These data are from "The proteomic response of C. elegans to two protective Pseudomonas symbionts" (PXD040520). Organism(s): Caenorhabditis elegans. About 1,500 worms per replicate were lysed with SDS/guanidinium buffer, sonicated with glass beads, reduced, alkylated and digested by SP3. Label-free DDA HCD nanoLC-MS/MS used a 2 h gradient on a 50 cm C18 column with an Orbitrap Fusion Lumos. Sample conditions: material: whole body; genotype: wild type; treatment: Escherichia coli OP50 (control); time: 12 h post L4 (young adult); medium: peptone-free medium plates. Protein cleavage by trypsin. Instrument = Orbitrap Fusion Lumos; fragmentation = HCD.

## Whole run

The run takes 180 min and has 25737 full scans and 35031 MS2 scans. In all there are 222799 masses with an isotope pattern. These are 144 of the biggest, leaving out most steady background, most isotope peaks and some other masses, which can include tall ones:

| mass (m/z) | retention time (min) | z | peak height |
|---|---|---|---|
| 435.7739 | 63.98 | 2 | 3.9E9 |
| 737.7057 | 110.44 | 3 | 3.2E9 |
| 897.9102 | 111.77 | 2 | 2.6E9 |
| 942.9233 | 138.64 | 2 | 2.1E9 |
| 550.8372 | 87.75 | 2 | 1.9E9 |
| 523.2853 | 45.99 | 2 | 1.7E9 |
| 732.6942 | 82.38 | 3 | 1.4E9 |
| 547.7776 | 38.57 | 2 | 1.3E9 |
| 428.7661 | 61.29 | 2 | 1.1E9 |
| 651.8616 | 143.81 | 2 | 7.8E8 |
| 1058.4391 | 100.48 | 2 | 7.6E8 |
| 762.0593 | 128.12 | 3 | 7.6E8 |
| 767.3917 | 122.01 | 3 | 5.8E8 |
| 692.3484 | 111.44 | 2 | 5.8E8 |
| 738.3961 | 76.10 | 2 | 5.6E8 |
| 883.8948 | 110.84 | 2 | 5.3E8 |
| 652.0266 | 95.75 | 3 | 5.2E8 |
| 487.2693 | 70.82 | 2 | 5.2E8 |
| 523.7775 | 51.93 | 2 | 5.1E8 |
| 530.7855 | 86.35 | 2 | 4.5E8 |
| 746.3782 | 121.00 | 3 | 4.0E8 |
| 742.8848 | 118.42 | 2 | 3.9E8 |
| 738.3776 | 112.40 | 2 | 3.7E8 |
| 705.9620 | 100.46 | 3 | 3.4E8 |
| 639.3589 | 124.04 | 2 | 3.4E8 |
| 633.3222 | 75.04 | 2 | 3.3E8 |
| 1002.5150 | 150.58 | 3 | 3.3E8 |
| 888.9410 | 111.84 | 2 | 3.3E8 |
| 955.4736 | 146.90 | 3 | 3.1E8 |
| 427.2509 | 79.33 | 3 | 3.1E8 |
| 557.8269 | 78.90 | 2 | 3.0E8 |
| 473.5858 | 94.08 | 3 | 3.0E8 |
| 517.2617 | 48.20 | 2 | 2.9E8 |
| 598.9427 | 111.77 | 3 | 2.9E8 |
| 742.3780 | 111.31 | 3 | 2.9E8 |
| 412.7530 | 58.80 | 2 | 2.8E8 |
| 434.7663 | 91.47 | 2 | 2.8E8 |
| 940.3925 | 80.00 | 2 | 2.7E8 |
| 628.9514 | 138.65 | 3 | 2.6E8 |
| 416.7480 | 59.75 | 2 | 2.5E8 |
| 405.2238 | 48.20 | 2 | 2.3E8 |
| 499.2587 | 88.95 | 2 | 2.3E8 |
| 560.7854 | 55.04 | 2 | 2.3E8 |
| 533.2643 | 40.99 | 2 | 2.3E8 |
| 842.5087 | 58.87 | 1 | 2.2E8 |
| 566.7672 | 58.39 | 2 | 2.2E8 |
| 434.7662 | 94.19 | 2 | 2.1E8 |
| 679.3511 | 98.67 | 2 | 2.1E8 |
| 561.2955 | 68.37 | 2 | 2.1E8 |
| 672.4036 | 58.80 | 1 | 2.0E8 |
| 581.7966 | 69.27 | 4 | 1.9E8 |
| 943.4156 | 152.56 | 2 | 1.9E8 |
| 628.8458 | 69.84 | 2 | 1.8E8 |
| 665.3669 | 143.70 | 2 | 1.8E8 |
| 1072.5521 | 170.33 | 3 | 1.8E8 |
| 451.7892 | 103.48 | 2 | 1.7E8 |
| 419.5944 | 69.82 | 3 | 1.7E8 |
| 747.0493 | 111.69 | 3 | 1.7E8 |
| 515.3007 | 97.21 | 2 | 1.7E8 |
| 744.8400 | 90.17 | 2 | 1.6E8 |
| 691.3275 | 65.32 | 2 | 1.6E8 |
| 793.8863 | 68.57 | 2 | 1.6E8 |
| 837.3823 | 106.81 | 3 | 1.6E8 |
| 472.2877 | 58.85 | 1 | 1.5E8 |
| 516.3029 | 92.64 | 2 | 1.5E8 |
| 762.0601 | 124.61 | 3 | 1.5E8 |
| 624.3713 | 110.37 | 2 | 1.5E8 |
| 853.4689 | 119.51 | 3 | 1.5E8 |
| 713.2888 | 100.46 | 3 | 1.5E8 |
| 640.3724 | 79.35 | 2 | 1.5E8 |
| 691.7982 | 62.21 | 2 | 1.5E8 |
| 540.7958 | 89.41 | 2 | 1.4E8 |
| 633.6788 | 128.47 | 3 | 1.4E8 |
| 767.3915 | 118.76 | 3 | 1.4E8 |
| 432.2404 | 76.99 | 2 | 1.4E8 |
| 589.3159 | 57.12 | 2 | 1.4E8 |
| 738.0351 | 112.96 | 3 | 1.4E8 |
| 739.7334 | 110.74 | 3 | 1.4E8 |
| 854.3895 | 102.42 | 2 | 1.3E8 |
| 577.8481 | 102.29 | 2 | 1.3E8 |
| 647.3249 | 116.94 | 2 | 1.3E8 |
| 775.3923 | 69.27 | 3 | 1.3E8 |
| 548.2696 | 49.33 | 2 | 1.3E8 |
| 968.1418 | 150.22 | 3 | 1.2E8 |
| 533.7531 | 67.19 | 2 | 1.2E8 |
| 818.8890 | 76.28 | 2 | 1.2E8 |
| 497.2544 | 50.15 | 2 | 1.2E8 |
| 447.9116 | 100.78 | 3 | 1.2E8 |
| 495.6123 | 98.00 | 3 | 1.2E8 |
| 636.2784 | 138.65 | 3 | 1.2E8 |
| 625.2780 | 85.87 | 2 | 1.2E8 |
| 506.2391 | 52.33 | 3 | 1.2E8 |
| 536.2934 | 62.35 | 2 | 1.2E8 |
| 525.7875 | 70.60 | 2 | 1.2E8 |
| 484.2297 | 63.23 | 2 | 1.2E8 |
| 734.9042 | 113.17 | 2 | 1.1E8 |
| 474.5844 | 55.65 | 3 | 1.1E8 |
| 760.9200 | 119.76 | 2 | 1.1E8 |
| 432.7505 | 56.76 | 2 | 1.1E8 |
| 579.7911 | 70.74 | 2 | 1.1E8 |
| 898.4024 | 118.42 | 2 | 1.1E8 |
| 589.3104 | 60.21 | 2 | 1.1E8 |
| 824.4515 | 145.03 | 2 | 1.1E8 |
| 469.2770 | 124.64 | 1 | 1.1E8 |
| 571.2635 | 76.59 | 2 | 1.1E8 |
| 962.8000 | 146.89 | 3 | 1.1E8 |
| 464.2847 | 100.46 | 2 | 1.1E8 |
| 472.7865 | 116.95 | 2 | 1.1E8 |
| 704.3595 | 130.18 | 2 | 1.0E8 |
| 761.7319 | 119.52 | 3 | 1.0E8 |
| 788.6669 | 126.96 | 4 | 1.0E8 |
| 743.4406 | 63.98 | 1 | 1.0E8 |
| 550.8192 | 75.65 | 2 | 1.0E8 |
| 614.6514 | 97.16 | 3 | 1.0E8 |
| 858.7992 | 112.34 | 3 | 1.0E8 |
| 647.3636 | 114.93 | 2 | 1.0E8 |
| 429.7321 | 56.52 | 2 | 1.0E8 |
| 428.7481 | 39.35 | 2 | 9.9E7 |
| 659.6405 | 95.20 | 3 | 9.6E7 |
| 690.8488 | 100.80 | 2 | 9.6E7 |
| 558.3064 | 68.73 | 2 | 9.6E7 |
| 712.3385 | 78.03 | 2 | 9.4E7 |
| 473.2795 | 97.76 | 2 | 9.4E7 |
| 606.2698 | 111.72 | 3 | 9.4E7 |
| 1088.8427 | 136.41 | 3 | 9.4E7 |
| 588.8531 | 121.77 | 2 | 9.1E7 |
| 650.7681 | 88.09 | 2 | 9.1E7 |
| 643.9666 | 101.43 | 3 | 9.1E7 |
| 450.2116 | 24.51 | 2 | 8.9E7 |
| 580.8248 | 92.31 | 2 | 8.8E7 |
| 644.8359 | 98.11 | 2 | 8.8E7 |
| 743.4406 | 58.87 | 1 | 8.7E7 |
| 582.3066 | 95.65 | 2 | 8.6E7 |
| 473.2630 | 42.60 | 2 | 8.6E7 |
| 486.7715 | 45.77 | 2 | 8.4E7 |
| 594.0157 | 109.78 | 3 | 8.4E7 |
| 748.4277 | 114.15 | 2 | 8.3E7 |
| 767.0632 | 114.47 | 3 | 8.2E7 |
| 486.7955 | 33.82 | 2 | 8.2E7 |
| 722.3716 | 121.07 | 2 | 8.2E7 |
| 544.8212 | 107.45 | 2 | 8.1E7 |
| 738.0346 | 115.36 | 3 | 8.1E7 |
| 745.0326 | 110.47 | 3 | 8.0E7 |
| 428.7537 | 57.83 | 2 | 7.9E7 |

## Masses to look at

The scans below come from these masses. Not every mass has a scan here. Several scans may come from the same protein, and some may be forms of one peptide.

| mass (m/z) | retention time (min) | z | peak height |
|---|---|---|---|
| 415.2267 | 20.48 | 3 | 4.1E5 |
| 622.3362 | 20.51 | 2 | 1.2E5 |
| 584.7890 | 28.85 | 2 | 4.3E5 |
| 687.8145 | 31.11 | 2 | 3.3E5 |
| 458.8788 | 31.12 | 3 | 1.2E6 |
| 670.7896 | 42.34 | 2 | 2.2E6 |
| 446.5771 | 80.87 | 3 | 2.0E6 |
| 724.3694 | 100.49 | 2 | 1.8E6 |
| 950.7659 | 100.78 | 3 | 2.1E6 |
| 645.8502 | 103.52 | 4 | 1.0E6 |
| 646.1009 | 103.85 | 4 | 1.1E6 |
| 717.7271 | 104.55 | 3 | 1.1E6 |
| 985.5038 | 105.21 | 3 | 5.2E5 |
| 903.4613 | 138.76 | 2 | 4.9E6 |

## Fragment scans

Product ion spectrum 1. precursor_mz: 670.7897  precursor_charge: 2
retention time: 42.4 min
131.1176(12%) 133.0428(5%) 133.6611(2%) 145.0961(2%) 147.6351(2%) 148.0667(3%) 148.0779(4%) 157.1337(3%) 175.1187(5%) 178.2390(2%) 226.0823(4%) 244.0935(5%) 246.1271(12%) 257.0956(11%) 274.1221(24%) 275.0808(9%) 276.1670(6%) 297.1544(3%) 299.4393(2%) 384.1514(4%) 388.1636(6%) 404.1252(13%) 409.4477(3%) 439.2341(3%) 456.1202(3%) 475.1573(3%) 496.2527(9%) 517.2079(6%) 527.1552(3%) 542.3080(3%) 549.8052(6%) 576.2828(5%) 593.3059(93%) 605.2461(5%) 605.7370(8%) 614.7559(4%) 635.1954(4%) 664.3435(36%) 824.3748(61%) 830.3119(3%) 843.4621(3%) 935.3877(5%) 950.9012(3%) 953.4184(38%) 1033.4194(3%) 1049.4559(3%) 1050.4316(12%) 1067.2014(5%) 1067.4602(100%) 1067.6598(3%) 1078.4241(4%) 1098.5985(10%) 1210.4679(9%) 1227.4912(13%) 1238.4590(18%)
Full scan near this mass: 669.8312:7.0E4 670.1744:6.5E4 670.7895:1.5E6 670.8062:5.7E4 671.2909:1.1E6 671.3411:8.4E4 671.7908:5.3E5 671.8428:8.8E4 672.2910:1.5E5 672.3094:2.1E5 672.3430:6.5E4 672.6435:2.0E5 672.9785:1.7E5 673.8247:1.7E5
Call: LC[Carbamidomethyl]NEC[Carbamidomethyl]APGYTR (firm)
Peaks accounted for:
131.1176(12%)(unknown) 133.0428(5%)(imm. C(cam)) 133.6611(2%)(unknown) 145.0961(2%)(unknown) 147.6351(2%)(unknown) 148.0667(3%)(unknown) 148.0779(4%)(unknown) 157.1337(3%)(unknown) 175.1187(5%)(y1) 178.2390(2%)(unknown) 226.0823(4%)(internal NE-H2O) 244.0935(5%)(internal NE) 246.1271(12%)(a2) 257.0956(11%)(unknown) 274.1221(24%)(b2) 275.0808(9%)(internal C[Carbamidomethyl]N) 276.1670(6%)(y2) 297.1544(3%)(y5(2+)) 299.4393(2%)(unknown) 384.1514(4%)(unknown) 388.1636(6%)(b3) 404.1252(13%)(internal C[Carbamidomethyl]NE) 409.4477(3%)(unknown) 439.2341(3%)(y3) 456.1202(3%)(unknown) 475.1573(3%)(unknown) 496.2527(9%)(y4) 517.2079(6%)(b4) 527.1552(3%)(unknown) 542.3080(3%)(unknown) 549.8052(6%)(unknown) 576.2828(5%)(y5-NH3) 593.3059(93%)(y5) 605.2461(5%)(y10-H2O(2+)) 605.7370(8%)(y10-NH3(2+)) 614.7559(4%)(unknown) 635.1954(4%)(unknown) 664.3435(36%)(y6) 824.3748(61%)(y7) 830.3119(3%)(unknown) 843.4621(3%)(unknown) 935.3877(5%)(unknown) 950.9012(3%)(unknown) 953.4184(38%)(y8) 1033.4194(3%)(unknown) 1049.4559(3%)(y9-H2O) 1050.4316(12%)(y9-NH3) 1067.2014(5%)(unknown) 1067.4602(100%)(y9) 1067.6598(3%)(unknown) 1078.4241(4%)(unknown) 1098.5985(10%)(unknown) 1210.4679(9%)(y10-NH3) 1227.4912(13%)(y10) 1238.4590(18%)(unknown)

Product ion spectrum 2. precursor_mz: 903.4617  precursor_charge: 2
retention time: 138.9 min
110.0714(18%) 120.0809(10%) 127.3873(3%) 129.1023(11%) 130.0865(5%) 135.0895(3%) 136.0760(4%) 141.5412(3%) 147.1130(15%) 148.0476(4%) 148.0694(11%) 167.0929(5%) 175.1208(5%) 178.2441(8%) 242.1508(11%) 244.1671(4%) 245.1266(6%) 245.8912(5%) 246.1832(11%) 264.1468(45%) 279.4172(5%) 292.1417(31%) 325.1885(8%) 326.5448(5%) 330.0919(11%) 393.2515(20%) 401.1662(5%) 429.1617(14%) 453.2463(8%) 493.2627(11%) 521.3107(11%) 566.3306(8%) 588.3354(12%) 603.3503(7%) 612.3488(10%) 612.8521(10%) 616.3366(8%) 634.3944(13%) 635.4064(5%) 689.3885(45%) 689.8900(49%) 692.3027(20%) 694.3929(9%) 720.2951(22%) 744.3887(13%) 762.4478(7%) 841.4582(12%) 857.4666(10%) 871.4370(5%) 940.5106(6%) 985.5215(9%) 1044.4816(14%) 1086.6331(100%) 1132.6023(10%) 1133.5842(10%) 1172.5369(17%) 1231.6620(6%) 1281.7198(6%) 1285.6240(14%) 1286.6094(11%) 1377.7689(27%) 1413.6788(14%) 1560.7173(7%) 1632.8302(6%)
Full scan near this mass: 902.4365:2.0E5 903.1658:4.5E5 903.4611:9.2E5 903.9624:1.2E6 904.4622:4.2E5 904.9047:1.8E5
Call: C[Pyro-carbamidomethyl]WVPGHPNIQLQFVK (fair)
Peaks accounted for:
110.0714(18%)(imm. H) 120.0809(10%)(imm. F) 127.3873(3%)(unknown) 129.1023(11%)(y1-H2O) 130.0865(5%)(y1-NH3) 135.0895(3%)(unknown) 136.0760(4%)(unknown) 141.5412(3%)(unknown) 147.1130(15%)(y1) 148.0476(4%)(unknown) 148.0694(11%)(unknown) 167.0929(5%)(unknown) 175.1208(5%)(unknown) 178.2441(8%)(unknown) 242.1508(11%)(internal IQ) 244.1671(4%)(unknown) 245.1266(6%)(unknown) 245.8912(5%)(unknown) 246.1832(11%)(y2) 264.1468(45%)(unknown) 279.4172(5%)(unknown) 292.1417(31%)(internal PGH) 325.1885(8%)(internal PNI) 326.5448(5%)(unknown) 330.0919(11%)(b2) 393.2515(20%)(y3) 401.1662(5%)(a3) 429.1617(14%)(b3) 453.2463(8%)(internal PNIQ) 493.2627(11%)(unknown) 521.3107(11%)(y4) 566.3306(8%)(internal PNIQL) 588.3354(12%)(unknown) 603.3503(7%)(unknown) 612.3488(10%)(y10(2+)) 612.8521(10%)(y10(2+) iso1) 616.3366(8%)(unknown) 634.3944(13%)(y5) 635.4064(5%)(unknown) 689.3885(45%)(y12(2+)) 689.8900(49%)(y12(2+) iso1) 692.3027(20%)(a6) 694.3929(9%)(internal PNIQLQ) 720.2951(22%)(b6) 744.3887(13%)(unknown) 762.4478(7%)(y6) 841.4582(12%)(unknown) 857.4666(10%)(unknown) 871.4370(5%)(unknown) 940.5106(6%)(unknown) 985.5215(9%)(unknown) 1044.4816(14%)(b9) 1086.6331(100%)(y9) 1132.6023(10%)(unknown) 1133.5842(10%)(unknown) 1172.5369(17%)(b10) 1231.6620(6%)(unknown) 1281.7198(6%)(unknown) 1285.6240(14%)(b11) 1286.6094(11%)(unknown) 1377.7689(27%)(y12) 1413.6788(14%)(b12) 1560.7173(7%)(unknown) 1632.8302(6%)(unknown)

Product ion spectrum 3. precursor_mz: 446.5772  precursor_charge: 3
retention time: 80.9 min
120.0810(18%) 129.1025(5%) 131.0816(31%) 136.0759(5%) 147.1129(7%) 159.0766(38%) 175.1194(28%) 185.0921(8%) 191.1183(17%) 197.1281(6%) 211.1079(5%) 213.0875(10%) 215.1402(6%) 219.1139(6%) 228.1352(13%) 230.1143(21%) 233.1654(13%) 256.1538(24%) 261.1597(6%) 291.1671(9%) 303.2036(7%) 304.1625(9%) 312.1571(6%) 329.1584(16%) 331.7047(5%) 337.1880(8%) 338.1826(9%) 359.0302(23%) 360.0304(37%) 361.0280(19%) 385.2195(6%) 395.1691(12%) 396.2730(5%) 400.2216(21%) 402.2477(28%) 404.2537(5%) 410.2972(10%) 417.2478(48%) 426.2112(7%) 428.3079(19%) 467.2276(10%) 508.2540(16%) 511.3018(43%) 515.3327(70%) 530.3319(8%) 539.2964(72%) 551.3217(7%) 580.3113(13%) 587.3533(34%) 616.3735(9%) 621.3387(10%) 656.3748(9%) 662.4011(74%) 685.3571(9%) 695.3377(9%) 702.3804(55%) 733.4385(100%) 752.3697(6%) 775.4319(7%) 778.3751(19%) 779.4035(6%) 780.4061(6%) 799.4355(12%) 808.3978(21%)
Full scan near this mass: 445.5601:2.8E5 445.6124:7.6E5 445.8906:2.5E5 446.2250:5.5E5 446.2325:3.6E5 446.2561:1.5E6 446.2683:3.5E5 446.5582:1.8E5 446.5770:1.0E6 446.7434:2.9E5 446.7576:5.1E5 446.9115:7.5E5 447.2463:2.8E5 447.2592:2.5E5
Call: DGRPLPN[Deamidated]GILER (firm)
Peaks accounted for:
120.0810(18%)(unknown) 129.1025(5%)(unknown) 131.0816(31%)(unknown) 136.0759(5%)(unknown) 147.1129(7%)(unknown) 159.0766(38%)(unknown) 175.1194(28%)(y1) 185.0921(8%)(unknown) 191.1183(17%)(unknown) 197.1281(6%)(unknown) 211.1079(5%)(unknown) 213.0875(10%)(unknown) 215.1402(6%)(unknown) 219.1139(6%)(unknown) 228.1352(13%)(unknown) 230.1143(21%)(unknown) 233.1654(13%)(unknown) 256.1538(24%)(unknown) 261.1597(6%)(unknown) 291.1671(9%)(unknown) 303.2036(7%)(unknown) 304.1625(9%)(y2) 312.1571(6%)(unknown) 329.1584(16%)(b3) 331.7047(5%)(unknown) 337.1880(8%)(unknown) 338.1826(9%)(unknown) 359.0302(23%)(unknown) 360.0304(37%)(unknown) 361.0280(19%)(unknown) 385.2195(6%)(unknown) 395.1691(12%)(unknown) 396.2730(5%)(unknown) 400.2216(21%)(y7(2+)) 402.2477(28%)(unknown) 404.2537(5%)(unknown) 410.2972(10%)(unknown) 417.2478(48%)(y3) 426.2112(7%)(b4) 428.3079(19%)(unknown) 467.2276(10%)(unknown) 508.2540(16%)(unknown) 511.3018(43%)(a5) 515.3327(70%)(unknown) 530.3319(8%)(y4) 539.2964(72%)(b5) 551.3217(7%)(unknown) 580.3113(13%)(unknown) 587.3533(34%)(y5) 616.3735(9%)(unknown) 621.3387(10%)(unknown) 656.3748(9%)(unknown) 662.4011(74%)(unknown) 685.3571(9%)(y6-NH3) 695.3377(9%)(unknown) 702.3804(55%)(y6) 733.4385(100%)(unknown) 752.3697(6%)(unknown) 775.4319(7%)(unknown) 778.3751(19%)(unknown) 779.4035(6%)(unknown) 780.4061(6%)(a8) 799.4355(12%)(y7) 808.3978(21%)(b8)

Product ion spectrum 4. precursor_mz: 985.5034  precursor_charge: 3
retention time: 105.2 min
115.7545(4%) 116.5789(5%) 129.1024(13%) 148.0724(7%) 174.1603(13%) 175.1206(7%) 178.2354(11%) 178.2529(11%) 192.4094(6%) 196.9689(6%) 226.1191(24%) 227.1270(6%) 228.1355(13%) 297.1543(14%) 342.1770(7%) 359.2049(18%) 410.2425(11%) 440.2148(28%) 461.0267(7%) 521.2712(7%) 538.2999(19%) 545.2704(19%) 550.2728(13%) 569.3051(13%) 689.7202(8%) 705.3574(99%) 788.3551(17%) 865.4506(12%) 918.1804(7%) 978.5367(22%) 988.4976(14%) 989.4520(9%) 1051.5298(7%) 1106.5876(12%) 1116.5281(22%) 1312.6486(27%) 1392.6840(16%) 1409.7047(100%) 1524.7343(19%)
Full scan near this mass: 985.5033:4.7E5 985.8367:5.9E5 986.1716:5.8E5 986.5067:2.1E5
Call: LNVNQPQAIQPQVDPPVQTVNEGEPSR (firm)
Peaks accounted for:
115.7545(4%)(unknown) 116.5789(5%)(unknown) 129.1024(13%)(unknown) 148.0724(7%)(unknown) 174.1603(13%)(unknown) 175.1206(7%)(y1) 178.2354(11%)(unknown) 178.2529(11%)(unknown) 192.4094(6%)(unknown) 196.9689(6%)(unknown) 226.1191(24%)(internal QP) 227.1270(6%)(unknown) 228.1355(13%)(b2) 297.1543(14%)(internal PQA) 342.1770(7%)(y3-NH3) 359.2049(18%)(y3) 410.2425(11%)(internal PQAI) 440.2148(28%)(internal PQVD) 461.0267(7%)(unknown) 521.2712(7%)(unknown) 538.2999(19%)(internal PQAIQ) 545.2704(19%)(y5) 550.2728(13%)(unknown) 569.3051(13%)(b5) 689.7202(8%)(unknown) 705.3574(99%)(y13(2+)) 788.3551(17%)(y7) 865.4506(12%)(b8) 918.1804(7%)(unknown) 978.5367(22%)(b9) 988.4976(14%)(unknown) 989.4520(9%)(unknown) 1051.5298(7%)(unknown) 1106.5876(12%)(b10) 1116.5281(22%)(y10) 1312.6486(27%)(y12) 1392.6840(16%)(y13-NH3) 1409.7047(100%)(y13) 1524.7343(19%)(y14)

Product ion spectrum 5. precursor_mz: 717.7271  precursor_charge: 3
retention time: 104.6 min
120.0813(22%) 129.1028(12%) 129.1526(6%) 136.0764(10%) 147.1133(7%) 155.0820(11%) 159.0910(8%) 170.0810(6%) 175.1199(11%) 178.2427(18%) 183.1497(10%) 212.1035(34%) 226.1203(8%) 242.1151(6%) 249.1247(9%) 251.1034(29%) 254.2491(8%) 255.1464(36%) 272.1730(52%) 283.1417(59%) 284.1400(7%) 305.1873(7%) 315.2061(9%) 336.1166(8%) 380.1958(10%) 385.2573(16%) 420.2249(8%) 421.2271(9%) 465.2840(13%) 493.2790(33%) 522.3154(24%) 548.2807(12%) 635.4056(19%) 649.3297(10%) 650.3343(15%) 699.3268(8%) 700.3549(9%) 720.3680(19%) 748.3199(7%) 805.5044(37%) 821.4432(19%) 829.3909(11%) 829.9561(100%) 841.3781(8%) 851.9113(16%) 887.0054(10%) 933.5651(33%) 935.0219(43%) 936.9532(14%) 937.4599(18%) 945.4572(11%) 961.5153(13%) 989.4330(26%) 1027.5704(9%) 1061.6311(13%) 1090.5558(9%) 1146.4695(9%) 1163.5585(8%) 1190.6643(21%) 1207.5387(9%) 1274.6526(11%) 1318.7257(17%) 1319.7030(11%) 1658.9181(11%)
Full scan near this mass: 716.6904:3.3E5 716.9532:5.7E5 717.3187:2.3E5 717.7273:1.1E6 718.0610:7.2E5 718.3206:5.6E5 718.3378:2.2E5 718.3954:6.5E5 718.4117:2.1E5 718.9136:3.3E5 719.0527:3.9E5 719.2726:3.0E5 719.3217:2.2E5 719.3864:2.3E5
Call: PGGAPLPSGVQEQQGILHIPR (firm)
Peaks accounted for:
120.0813(22%)(unknown) 129.1028(12%)(unknown) 129.1526(6%)(unknown) 136.0764(10%)(unknown) 147.1133(7%)(unknown) 155.0820(11%)(b2) 159.0910(8%)(unknown) 170.0810(6%)(unknown) 175.1199(11%)(y1) 178.2427(18%)(unknown) 183.1497(10%)(unknown) 212.1035(34%)(b3) 226.1203(8%)(internal GAP) 242.1151(6%)(internal PSG) 249.1247(9%)(unknown) 251.1034(29%)(unknown) 254.2491(8%)(unknown) 255.1464(36%)(y2-NH3) 272.1730(52%)(y2) 283.1417(59%)(b4) 284.1400(7%)(unknown) 305.1873(7%)(unknown) 315.2061(9%)(unknown) 336.1166(8%)(unknown) 380.1958(10%)(b5) 385.2573(16%)(y3) 420.2249(8%)(unknown) 421.2271(9%)(unknown) 465.2840(13%)(a6) 493.2790(33%)(b6) 522.3154(24%)(y4) 548.2807(12%)(unknown) 635.4056(19%)(y5) 649.3297(10%)(unknown) 650.3343(15%)(unknown) 699.3268(8%)(unknown) 700.3549(9%)(unknown) 720.3680(19%)(unknown) 748.3199(7%)(unknown) 805.5044(37%)(y7) 821.4432(19%)(y15-NH3(2+)) 829.3909(11%)(unknown) 829.9561(100%)(y15(2+)) 841.3781(8%)(unknown) 851.9113(16%)(unknown) 887.0054(10%)(unknown) 933.5651(33%)(y8) 935.0219(43%)(y17(2+)) 936.9532(14%)(unknown) 937.4599(18%)(unknown) 945.4572(11%)(unknown) 961.5153(13%)(b11) 989.4330(26%)(unknown) 1027.5704(9%)(y20(2+)) 1061.6311(13%)(y9) 1090.5558(9%)(b12) 1146.4695(9%)(unknown) 1163.5585(8%)(unknown) 1190.6643(21%)(y10) 1207.5387(9%)(unknown) 1274.6526(11%)(unknown) 1318.7257(17%)(y11) 1319.7030(11%)(unknown) 1658.9181(11%)(y15)

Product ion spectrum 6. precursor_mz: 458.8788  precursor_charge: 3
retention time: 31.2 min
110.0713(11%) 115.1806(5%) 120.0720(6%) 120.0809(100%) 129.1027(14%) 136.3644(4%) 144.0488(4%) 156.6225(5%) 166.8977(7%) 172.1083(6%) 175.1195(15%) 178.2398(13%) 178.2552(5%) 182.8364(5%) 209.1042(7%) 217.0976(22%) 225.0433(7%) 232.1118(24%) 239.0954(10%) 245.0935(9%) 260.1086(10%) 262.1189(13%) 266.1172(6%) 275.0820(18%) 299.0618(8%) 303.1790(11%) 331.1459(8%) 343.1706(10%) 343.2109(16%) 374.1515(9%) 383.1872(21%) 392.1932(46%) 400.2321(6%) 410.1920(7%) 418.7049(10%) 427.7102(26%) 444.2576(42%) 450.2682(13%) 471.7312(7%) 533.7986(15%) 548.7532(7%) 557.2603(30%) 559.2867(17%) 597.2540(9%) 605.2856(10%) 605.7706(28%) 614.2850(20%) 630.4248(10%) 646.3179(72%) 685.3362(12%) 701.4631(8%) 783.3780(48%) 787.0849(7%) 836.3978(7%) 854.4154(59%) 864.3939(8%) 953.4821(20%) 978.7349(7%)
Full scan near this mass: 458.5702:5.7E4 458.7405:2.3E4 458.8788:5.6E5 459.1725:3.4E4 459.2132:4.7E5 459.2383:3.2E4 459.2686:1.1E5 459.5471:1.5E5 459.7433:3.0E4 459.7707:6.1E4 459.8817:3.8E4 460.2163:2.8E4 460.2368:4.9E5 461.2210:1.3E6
Call: FNC[Carbamidomethyl]VAHSDTPAR (firm)
Peaks accounted for:
110.0713(11%)(imm. H) 115.1806(5%)(unknown) 120.0720(6%)(unknown) 120.0809(100%)(imm. F) 129.1027(14%)(unknown) 136.3644(4%)(unknown) 144.0488(4%)(unknown) 156.6225(5%)(unknown) 166.8977(7%)(unknown) 172.1083(6%)(y3(2+)) 175.1195(15%)(y1) 178.2398(13%)(unknown) 178.2552(5%)(unknown) 182.8364(5%)(unknown) 209.1042(7%)(internal AH) 217.0976(22%)(unknown) 225.0433(7%)(unknown) 232.1118(24%)(internal C[Carbamidomethyl]V-CO) 239.0954(10%)(unknown) 245.0935(9%)(b2-NH3) 260.1086(10%)(internal C[Carbamidomethyl]V) 262.1189(13%)(b2) 266.1172(6%)(unknown) 275.0820(18%)(internal NC[Carbamidomethyl]) 299.0618(8%)(unknown) 303.1790(11%)(unknown) 331.1459(8%)(internal C[Carbamidomethyl]VA) 343.1706(10%)(unknown) 343.2109(16%)(y3) 374.1515(9%)(internal NC[Carbamidomethyl]V) 383.1872(21%)(y7-H2O(2+)) 392.1932(46%)(y7(2+)) 400.2321(6%)(unknown) 410.1920(7%)(unknown) 418.7049(10%)(y8-H2O(2+)) 427.7102(26%)(y8(2+)) 444.2576(42%)(y4) 450.2682(13%)(unknown) 471.7312(7%)(unknown) 533.7986(15%)(unknown) 548.7532(7%)(y10-NH3(2+)) 557.2603(30%)(y10(2+)) 559.2867(17%)(y5) 597.2540(9%)(unknown) 605.2856(10%)(unknown) 605.7706(28%)(y11-NH3(2+)) 614.2850(20%)(y11(2+)) 630.4248(10%)(unknown) 646.3179(72%)(y6) 685.3362(12%)(unknown) 701.4631(8%)(unknown) 783.3780(48%)(y7) 787.0849(7%)(unknown) 836.3978(7%)(y8-H2O) 854.4154(59%)(y8) 864.3939(8%)(unknown) 953.4821(20%)(y9) 978.7349(7%)(unknown)

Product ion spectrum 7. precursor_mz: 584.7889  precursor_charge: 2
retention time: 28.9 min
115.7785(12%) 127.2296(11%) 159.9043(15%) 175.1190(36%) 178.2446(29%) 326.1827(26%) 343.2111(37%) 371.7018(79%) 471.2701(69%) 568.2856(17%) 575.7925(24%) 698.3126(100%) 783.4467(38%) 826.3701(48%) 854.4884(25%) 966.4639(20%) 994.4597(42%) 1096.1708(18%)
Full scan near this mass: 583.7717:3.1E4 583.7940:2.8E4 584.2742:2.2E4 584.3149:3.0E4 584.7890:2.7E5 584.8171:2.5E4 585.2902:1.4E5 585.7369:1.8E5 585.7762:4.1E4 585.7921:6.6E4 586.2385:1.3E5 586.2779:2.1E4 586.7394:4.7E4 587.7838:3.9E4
Call: [Gln->pyro-Glu]-QTVDRDQPAR (good)
Peaks accounted for:
115.7785(12%)(unknown) 127.2296(11%)(unknown) 159.9043(15%)(unknown) 175.1190(36%)(y1) 178.2446(29%)(unknown) 326.1827(26%)(y3-NH3) 343.2111(37%)(y3) 371.7018(79%)(y6(2+)) 471.2701(69%)(y4) 568.2856(17%)(y5-H2O) 575.7925(24%)(unknown) 698.3126(100%)(b6) 783.4467(38%)(unknown) 826.3701(48%)(b7) 854.4884(25%)(unknown) 966.4639(20%)(a9) 994.4597(42%)(b9) 1096.1708(18%)(unknown)

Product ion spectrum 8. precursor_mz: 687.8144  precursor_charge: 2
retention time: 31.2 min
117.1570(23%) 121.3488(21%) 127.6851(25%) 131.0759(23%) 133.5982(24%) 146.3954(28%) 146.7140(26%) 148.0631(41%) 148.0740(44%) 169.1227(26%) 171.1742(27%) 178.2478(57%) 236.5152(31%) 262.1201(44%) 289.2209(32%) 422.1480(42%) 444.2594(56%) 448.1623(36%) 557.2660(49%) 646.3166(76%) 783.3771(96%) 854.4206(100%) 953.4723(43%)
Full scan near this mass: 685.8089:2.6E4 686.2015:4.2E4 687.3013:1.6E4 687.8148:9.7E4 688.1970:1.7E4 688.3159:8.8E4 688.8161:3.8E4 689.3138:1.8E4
Same neutral mass as scan 6, in a different charge state and at about the same time. Recurring here: scan 6's b2, y4, y6, y7, y8, y9 and y10(2+).
Call: FNC[Carbamidomethyl]VAHSDTPAR (firm)
Peaks accounted for:
117.1570(23%)(unknown) 121.3488(21%)(unknown) 127.6851(25%)(unknown) 131.0759(23%)(unknown) 133.5982(24%)(unknown) 146.3954(28%)(unknown) 146.7140(26%)(unknown) 148.0631(41%)(unknown) 148.0740(44%)(unknown) 169.1227(26%)(unknown) 171.1742(27%)(unknown) 178.2478(57%)(unknown) 236.5152(31%)(unknown) 262.1201(44%)(b2) 289.2209(32%)(unknown) 422.1480(42%)(b3) 444.2594(56%)(y4) 448.1623(36%)(unknown) 557.2660(49%)(y10(2+)) 646.3166(76%)(y6) 783.3771(96%)(y7) 854.4206(100%)(y8) 953.4723(43%)(y9)

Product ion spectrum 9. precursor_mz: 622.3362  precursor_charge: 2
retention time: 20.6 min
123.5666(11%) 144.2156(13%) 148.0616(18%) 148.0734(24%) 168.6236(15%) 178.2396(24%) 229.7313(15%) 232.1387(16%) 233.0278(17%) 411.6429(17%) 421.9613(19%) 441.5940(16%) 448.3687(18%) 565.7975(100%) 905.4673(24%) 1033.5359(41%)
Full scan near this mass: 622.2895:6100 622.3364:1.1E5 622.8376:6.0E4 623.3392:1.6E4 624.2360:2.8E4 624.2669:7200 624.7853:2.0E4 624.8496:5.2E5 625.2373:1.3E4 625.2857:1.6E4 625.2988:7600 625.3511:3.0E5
Call: IPQSQLHHAGR (good)
Peaks accounted for:
123.5666(11%)(unknown) 144.2156(13%)(unknown) 148.0616(18%)(unknown) 148.0734(24%)(unknown) 168.6236(15%)(unknown) 178.2396(24%)(unknown) 229.7313(15%)(unknown) 232.1387(16%)(y2) 233.0278(17%)(unknown) 411.6429(17%)(unknown) 421.9613(19%)(unknown) 441.5940(16%)(unknown) 448.3687(18%)(unknown) 565.7975(100%)(y10(2+)) 905.4673(24%)(y8) 1033.5359(41%)(y9)

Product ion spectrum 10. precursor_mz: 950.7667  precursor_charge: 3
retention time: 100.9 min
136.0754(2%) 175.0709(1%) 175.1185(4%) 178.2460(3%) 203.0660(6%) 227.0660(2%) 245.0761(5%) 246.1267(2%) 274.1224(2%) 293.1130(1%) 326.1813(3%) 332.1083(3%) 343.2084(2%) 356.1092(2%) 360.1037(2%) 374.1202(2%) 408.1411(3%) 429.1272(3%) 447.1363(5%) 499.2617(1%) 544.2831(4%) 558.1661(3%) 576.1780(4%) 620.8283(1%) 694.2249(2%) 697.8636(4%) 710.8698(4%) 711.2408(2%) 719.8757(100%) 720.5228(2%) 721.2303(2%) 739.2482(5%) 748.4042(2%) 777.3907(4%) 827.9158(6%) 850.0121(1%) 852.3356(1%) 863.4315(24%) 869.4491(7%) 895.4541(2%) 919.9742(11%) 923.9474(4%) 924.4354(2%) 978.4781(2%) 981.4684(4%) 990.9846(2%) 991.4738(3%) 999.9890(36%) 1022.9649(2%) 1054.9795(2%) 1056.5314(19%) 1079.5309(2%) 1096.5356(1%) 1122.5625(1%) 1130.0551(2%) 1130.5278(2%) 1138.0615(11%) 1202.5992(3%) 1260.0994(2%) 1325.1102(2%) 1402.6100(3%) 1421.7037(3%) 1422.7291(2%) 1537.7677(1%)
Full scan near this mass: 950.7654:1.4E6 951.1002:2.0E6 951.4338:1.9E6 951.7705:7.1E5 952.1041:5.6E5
Call: SDEDEYIC[Carbamidomethyl]IATDPTTNRPVESNPAR (firm)
Peaks accounted for:
136.0754(2%)(imm. Y) 175.0709(1%)(a2) 175.1185(4%)(y1) 178.2460(3%)(unknown) 203.0660(6%)(b2) 227.0660(2%)(internal DE-H2O) 245.0761(5%)(internal DE) 246.1267(2%)(internal IC[Carbamidomethyl]-CO) 274.1224(2%)(internal IC[Carbamidomethyl]) 293.1130(1%)(internal EY) 326.1813(3%)(y3-NH3) 332.1083(3%)(b3) 343.2084(2%)(y3) 356.1092(2%)(internal EDE-H2O) 360.1037(2%)(internal DED) 374.1202(2%)(internal EDE) 408.1411(3%)(internal DEY) 429.1272(3%)(b4-H2O) 447.1363(5%)(b4) 499.2617(1%)(unknown) 544.2831(4%)(y5) 558.1661(3%)(b5-H2O) 576.1780(4%)(b5) 620.8283(1%)(y11(2+)) 694.2249(2%)(unknown) 697.8636(4%)(unknown) 710.8698(4%)(y13-H2O(2+)) 711.2408(2%)(unknown) 719.8757(100%)(y13(2+)) 720.5228(2%)(unknown) 721.2303(2%)(b6-H2O) 739.2482(5%)(b6) 748.4042(2%)(unknown) 777.3907(4%)(y14(2+)) 827.9158(6%)(y15(2+)) 850.0121(1%)(unknown) 852.3356(1%)(b7) 863.4315(24%)(y16(2+)) 869.4491(7%)(y8) 895.4541(2%)(unknown) 919.9742(11%)(y17(2+)) 923.9474(4%)(unknown) 924.4354(2%)(unknown) 978.4781(2%)(unknown) 981.4684(4%)(unknown) 990.9846(2%)(y18-H2O(2+)) 991.4738(3%)(y18-NH3(2+)) 999.9890(36%)(y18(2+)) 1022.9649(2%)(unknown) 1054.9795(2%)(unknown) 1056.5314(19%)(y19(2+)) 1079.5309(2%)(unknown) 1096.5356(1%)(unknown) 1122.5625(1%)(y10-NH3) 1130.0551(2%)(unknown) 1130.5278(2%)(unknown) 1138.0615(11%)(y20(2+)) 1202.5992(3%)(y21(2+)) 1260.0994(2%)(y22(2+)) 1325.1102(2%)(unknown) 1402.6100(3%)(unknown) 1421.7037(3%)(y13-NH3) 1422.7291(2%)(unknown) 1537.7677(1%)(unknown)

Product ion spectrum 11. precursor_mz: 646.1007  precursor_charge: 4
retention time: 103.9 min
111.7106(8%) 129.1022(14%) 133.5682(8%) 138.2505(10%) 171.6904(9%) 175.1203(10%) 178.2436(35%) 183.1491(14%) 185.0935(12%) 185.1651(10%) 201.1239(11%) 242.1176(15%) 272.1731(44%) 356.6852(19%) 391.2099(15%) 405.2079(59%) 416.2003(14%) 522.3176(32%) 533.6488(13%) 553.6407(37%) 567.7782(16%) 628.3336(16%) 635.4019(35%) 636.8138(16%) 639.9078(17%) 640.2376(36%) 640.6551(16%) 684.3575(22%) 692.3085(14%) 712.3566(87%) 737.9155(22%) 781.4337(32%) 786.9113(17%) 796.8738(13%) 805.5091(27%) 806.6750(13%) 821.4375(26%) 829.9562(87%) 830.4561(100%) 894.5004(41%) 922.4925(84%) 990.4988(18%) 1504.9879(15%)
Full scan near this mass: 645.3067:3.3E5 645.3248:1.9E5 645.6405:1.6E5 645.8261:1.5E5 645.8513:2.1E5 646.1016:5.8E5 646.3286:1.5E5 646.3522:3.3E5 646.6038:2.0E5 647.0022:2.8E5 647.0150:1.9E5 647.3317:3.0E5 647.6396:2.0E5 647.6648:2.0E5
Call: WSRPGGAPLPSGVQEQQGILHIPR isolated at M+1 (good)
Peaks accounted for:
111.7106(8%)(unknown) 129.1022(14%)(unknown) 133.5682(8%)(unknown) 138.2505(10%)(unknown) 171.6904(9%)(unknown) 175.1203(10%)(y1) 178.2436(35%)(unknown) 183.1491(14%)(unknown) 185.0935(12%)(internal PS) 185.1651(10%)(unknown) 201.1239(11%)(unknown) 242.1176(15%)(unknown) 272.1731(44%)(y2) 356.6852(19%)(b7(2+)) 391.2099(15%)(unknown) 405.2079(59%)(b8(2+)) 416.2003(14%)(unknown) 522.3176(32%)(y4) 533.6488(13%)(unknown) 553.6407(37%)(y15(3+)) 567.7782(16%)(unknown) 628.3336(16%)(unknown) 635.4019(35%)(y5) 636.8138(16%)(unknown) 639.9078(17%)(unknown) 640.2376(36%)(unknown) 640.6551(16%)(unknown) 684.3575(22%)(a7) 692.3085(14%)(unknown) 712.3566(87%)(b7) 737.9155(22%)(y13(2+)) 781.4337(32%)(y14(2+)) 786.9113(17%)(unknown) 796.8738(13%)(unknown) 805.5091(27%)(y7) 806.6750(13%)(unknown) 821.4375(26%)(y15-NH3(2+)) 829.9562(87%)(y15(2+)) 830.4561(100%)(y15(2+) iso1) 894.5004(41%)(a9) 922.4925(84%)(b9) 990.4988(18%)(unknown) 1504.9879(15%)(unknown)

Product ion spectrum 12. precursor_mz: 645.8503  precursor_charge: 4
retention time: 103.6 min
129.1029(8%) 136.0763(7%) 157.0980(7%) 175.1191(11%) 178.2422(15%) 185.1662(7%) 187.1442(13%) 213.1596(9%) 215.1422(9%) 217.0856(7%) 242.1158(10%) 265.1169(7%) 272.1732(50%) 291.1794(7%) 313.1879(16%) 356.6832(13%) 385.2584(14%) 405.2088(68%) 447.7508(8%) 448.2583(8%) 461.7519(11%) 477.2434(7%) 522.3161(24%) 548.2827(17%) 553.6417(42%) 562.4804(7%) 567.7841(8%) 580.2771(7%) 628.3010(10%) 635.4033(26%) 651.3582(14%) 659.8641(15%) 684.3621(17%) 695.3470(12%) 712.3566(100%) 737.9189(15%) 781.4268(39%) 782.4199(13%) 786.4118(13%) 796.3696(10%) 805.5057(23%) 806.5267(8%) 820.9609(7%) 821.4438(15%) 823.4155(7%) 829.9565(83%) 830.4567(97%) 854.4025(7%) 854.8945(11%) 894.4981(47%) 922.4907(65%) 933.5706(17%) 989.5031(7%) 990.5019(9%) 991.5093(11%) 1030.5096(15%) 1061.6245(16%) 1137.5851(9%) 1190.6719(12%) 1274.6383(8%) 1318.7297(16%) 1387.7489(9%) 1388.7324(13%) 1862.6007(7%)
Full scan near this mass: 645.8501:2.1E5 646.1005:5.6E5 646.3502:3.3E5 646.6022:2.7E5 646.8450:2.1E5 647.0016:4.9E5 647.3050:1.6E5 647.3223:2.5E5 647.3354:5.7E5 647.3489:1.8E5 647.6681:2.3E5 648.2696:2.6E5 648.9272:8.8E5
Against scan 5, the neutral mass is about 429.21 Da heavier. The peaks in common include scan 5's y4, y5, y7, y8, y9, y10, y11 and y15(2+). Shifted by that mass: that scan's b4 to 712.3566 (b7 here), b6 to 922.4907 (b9 here).
Call: WSRPGGAPLPSGVQEQQGILHIPR (firm)
Peaks accounted for:
129.1029(8%)(internal GV-CO) 136.0763(7%)(unknown) 157.0980(7%)(internal GV) 175.1191(11%)(y1) 178.2422(15%)(unknown) 185.1662(7%)(unknown) 187.1442(13%)(unknown) 213.1596(9%)(unknown) 215.1422(9%)(unknown) 217.0856(7%)(unknown) 242.1158(10%)(internal PSG) 265.1169(7%)(unknown) 272.1732(50%)(y2) 291.1794(7%)(unknown) 313.1879(16%)(unknown) 356.6832(13%)(b7(2+)) 385.2584(14%)(y3) 405.2088(68%)(b8(2+)) 447.7508(8%)(unknown) 448.2583(8%)(unknown) 461.7519(11%)(b9(2+)) 477.2434(7%)(unknown) 522.3161(24%)(y4) 548.2827(17%)(unknown) 553.6417(42%)(y15(3+)) 562.4804(7%)(unknown) 567.7841(8%)(unknown) 580.2771(7%)(unknown) 628.3010(10%)(unknown) 635.4033(26%)(y5) 651.3582(14%)(y11-NH3(2+)) 659.8641(15%)(y11(2+)) 684.3621(17%)(a7) 695.3470(12%)(unknown) 712.3566(100%)(b7) 737.9189(15%)(y13(2+)) 781.4268(39%)(y14(2+)) 782.4199(13%)(unknown) 786.4118(13%)(unknown) 796.3696(10%)(unknown) 805.5057(23%)(y7) 806.5267(8%)(unknown) 820.9609(7%)(y15-H2O(2+)) 821.4438(15%)(y15-NH3(2+)) 823.4155(7%)(unknown) 829.9565(83%)(y15(2+)) 830.4567(97%)(y15(2+) iso1) 854.4025(7%)(unknown) 854.8945(11%)(unknown) 894.4981(47%)(a9) 922.4907(65%)(b9) 933.5706(17%)(y8) 989.5031(7%)(unknown) 990.5019(9%)(unknown) 991.5093(11%)(unknown) 1030.5096(15%)(unknown) 1061.6245(16%)(y9) 1137.5851(9%)(unknown) 1190.6719(12%)(y10) 1274.6383(8%)(unknown) 1318.7297(16%)(y11) 1387.7489(9%)(unknown) 1388.7324(13%)(unknown) 1862.6007(7%)(unknown)

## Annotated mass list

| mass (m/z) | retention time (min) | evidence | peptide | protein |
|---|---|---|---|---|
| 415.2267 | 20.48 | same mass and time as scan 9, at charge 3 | IPQSQLHHAGR | unc-52 |
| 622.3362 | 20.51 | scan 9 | IPQSQLHHAGR | unc-52 |
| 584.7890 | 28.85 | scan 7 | [Gln->pyro-Glu]-QTVDRDQPAR | unc-52 |
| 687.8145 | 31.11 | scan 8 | FNC[Carbamidomethyl]VAHSDTPAR | unc-52 |
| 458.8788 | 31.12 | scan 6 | FNC[Carbamidomethyl]VAHSDTPAR | unc-52 |
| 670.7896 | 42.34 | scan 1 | LC[Carbamidomethyl]NEC[Carbamidomethyl]APGYTR | unc-52 |
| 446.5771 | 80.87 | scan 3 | DGRPLPN[Deamidated]GILER | unc-52 |
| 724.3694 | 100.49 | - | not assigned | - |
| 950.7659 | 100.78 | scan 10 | SDEDEYIC[Carbamidomethyl]IATDPTTNRPVESNPAR | unc-52 |
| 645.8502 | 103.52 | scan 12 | WSRPGGAPLPSGVQEQQGILHIPR | unc-52 |
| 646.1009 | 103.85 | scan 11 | WSRPGGAPLPSGVQEQQGILHIPR isolated at M+1 | unc-52 |
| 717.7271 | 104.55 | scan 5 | PGGAPLPSGVQEQQGILHIPR | unc-52 |
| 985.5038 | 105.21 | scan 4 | LNVNQPQAIQPQVDPPVQTVNEGEPSR | unc-52 |
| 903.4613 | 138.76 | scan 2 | C[Pyro-carbamidomethyl]WVPGHPNIQLQFVK (uncertain) | unc-52, if the peptide is right |

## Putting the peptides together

- Scans 1, 3, 4, 5, 6, 7, 8, 9, 10, 11 and 12: 9 peptides of Basement membrane proteoglycan (unc-52, Q06561). These scans cover residues 1090-1100, 1281-1291, 1326-1335, 1350-1373, 1451-1462, 1498-1524, 1566-1590 and 1812-1823 of its 3375 residues. Scan 2 may belong here too.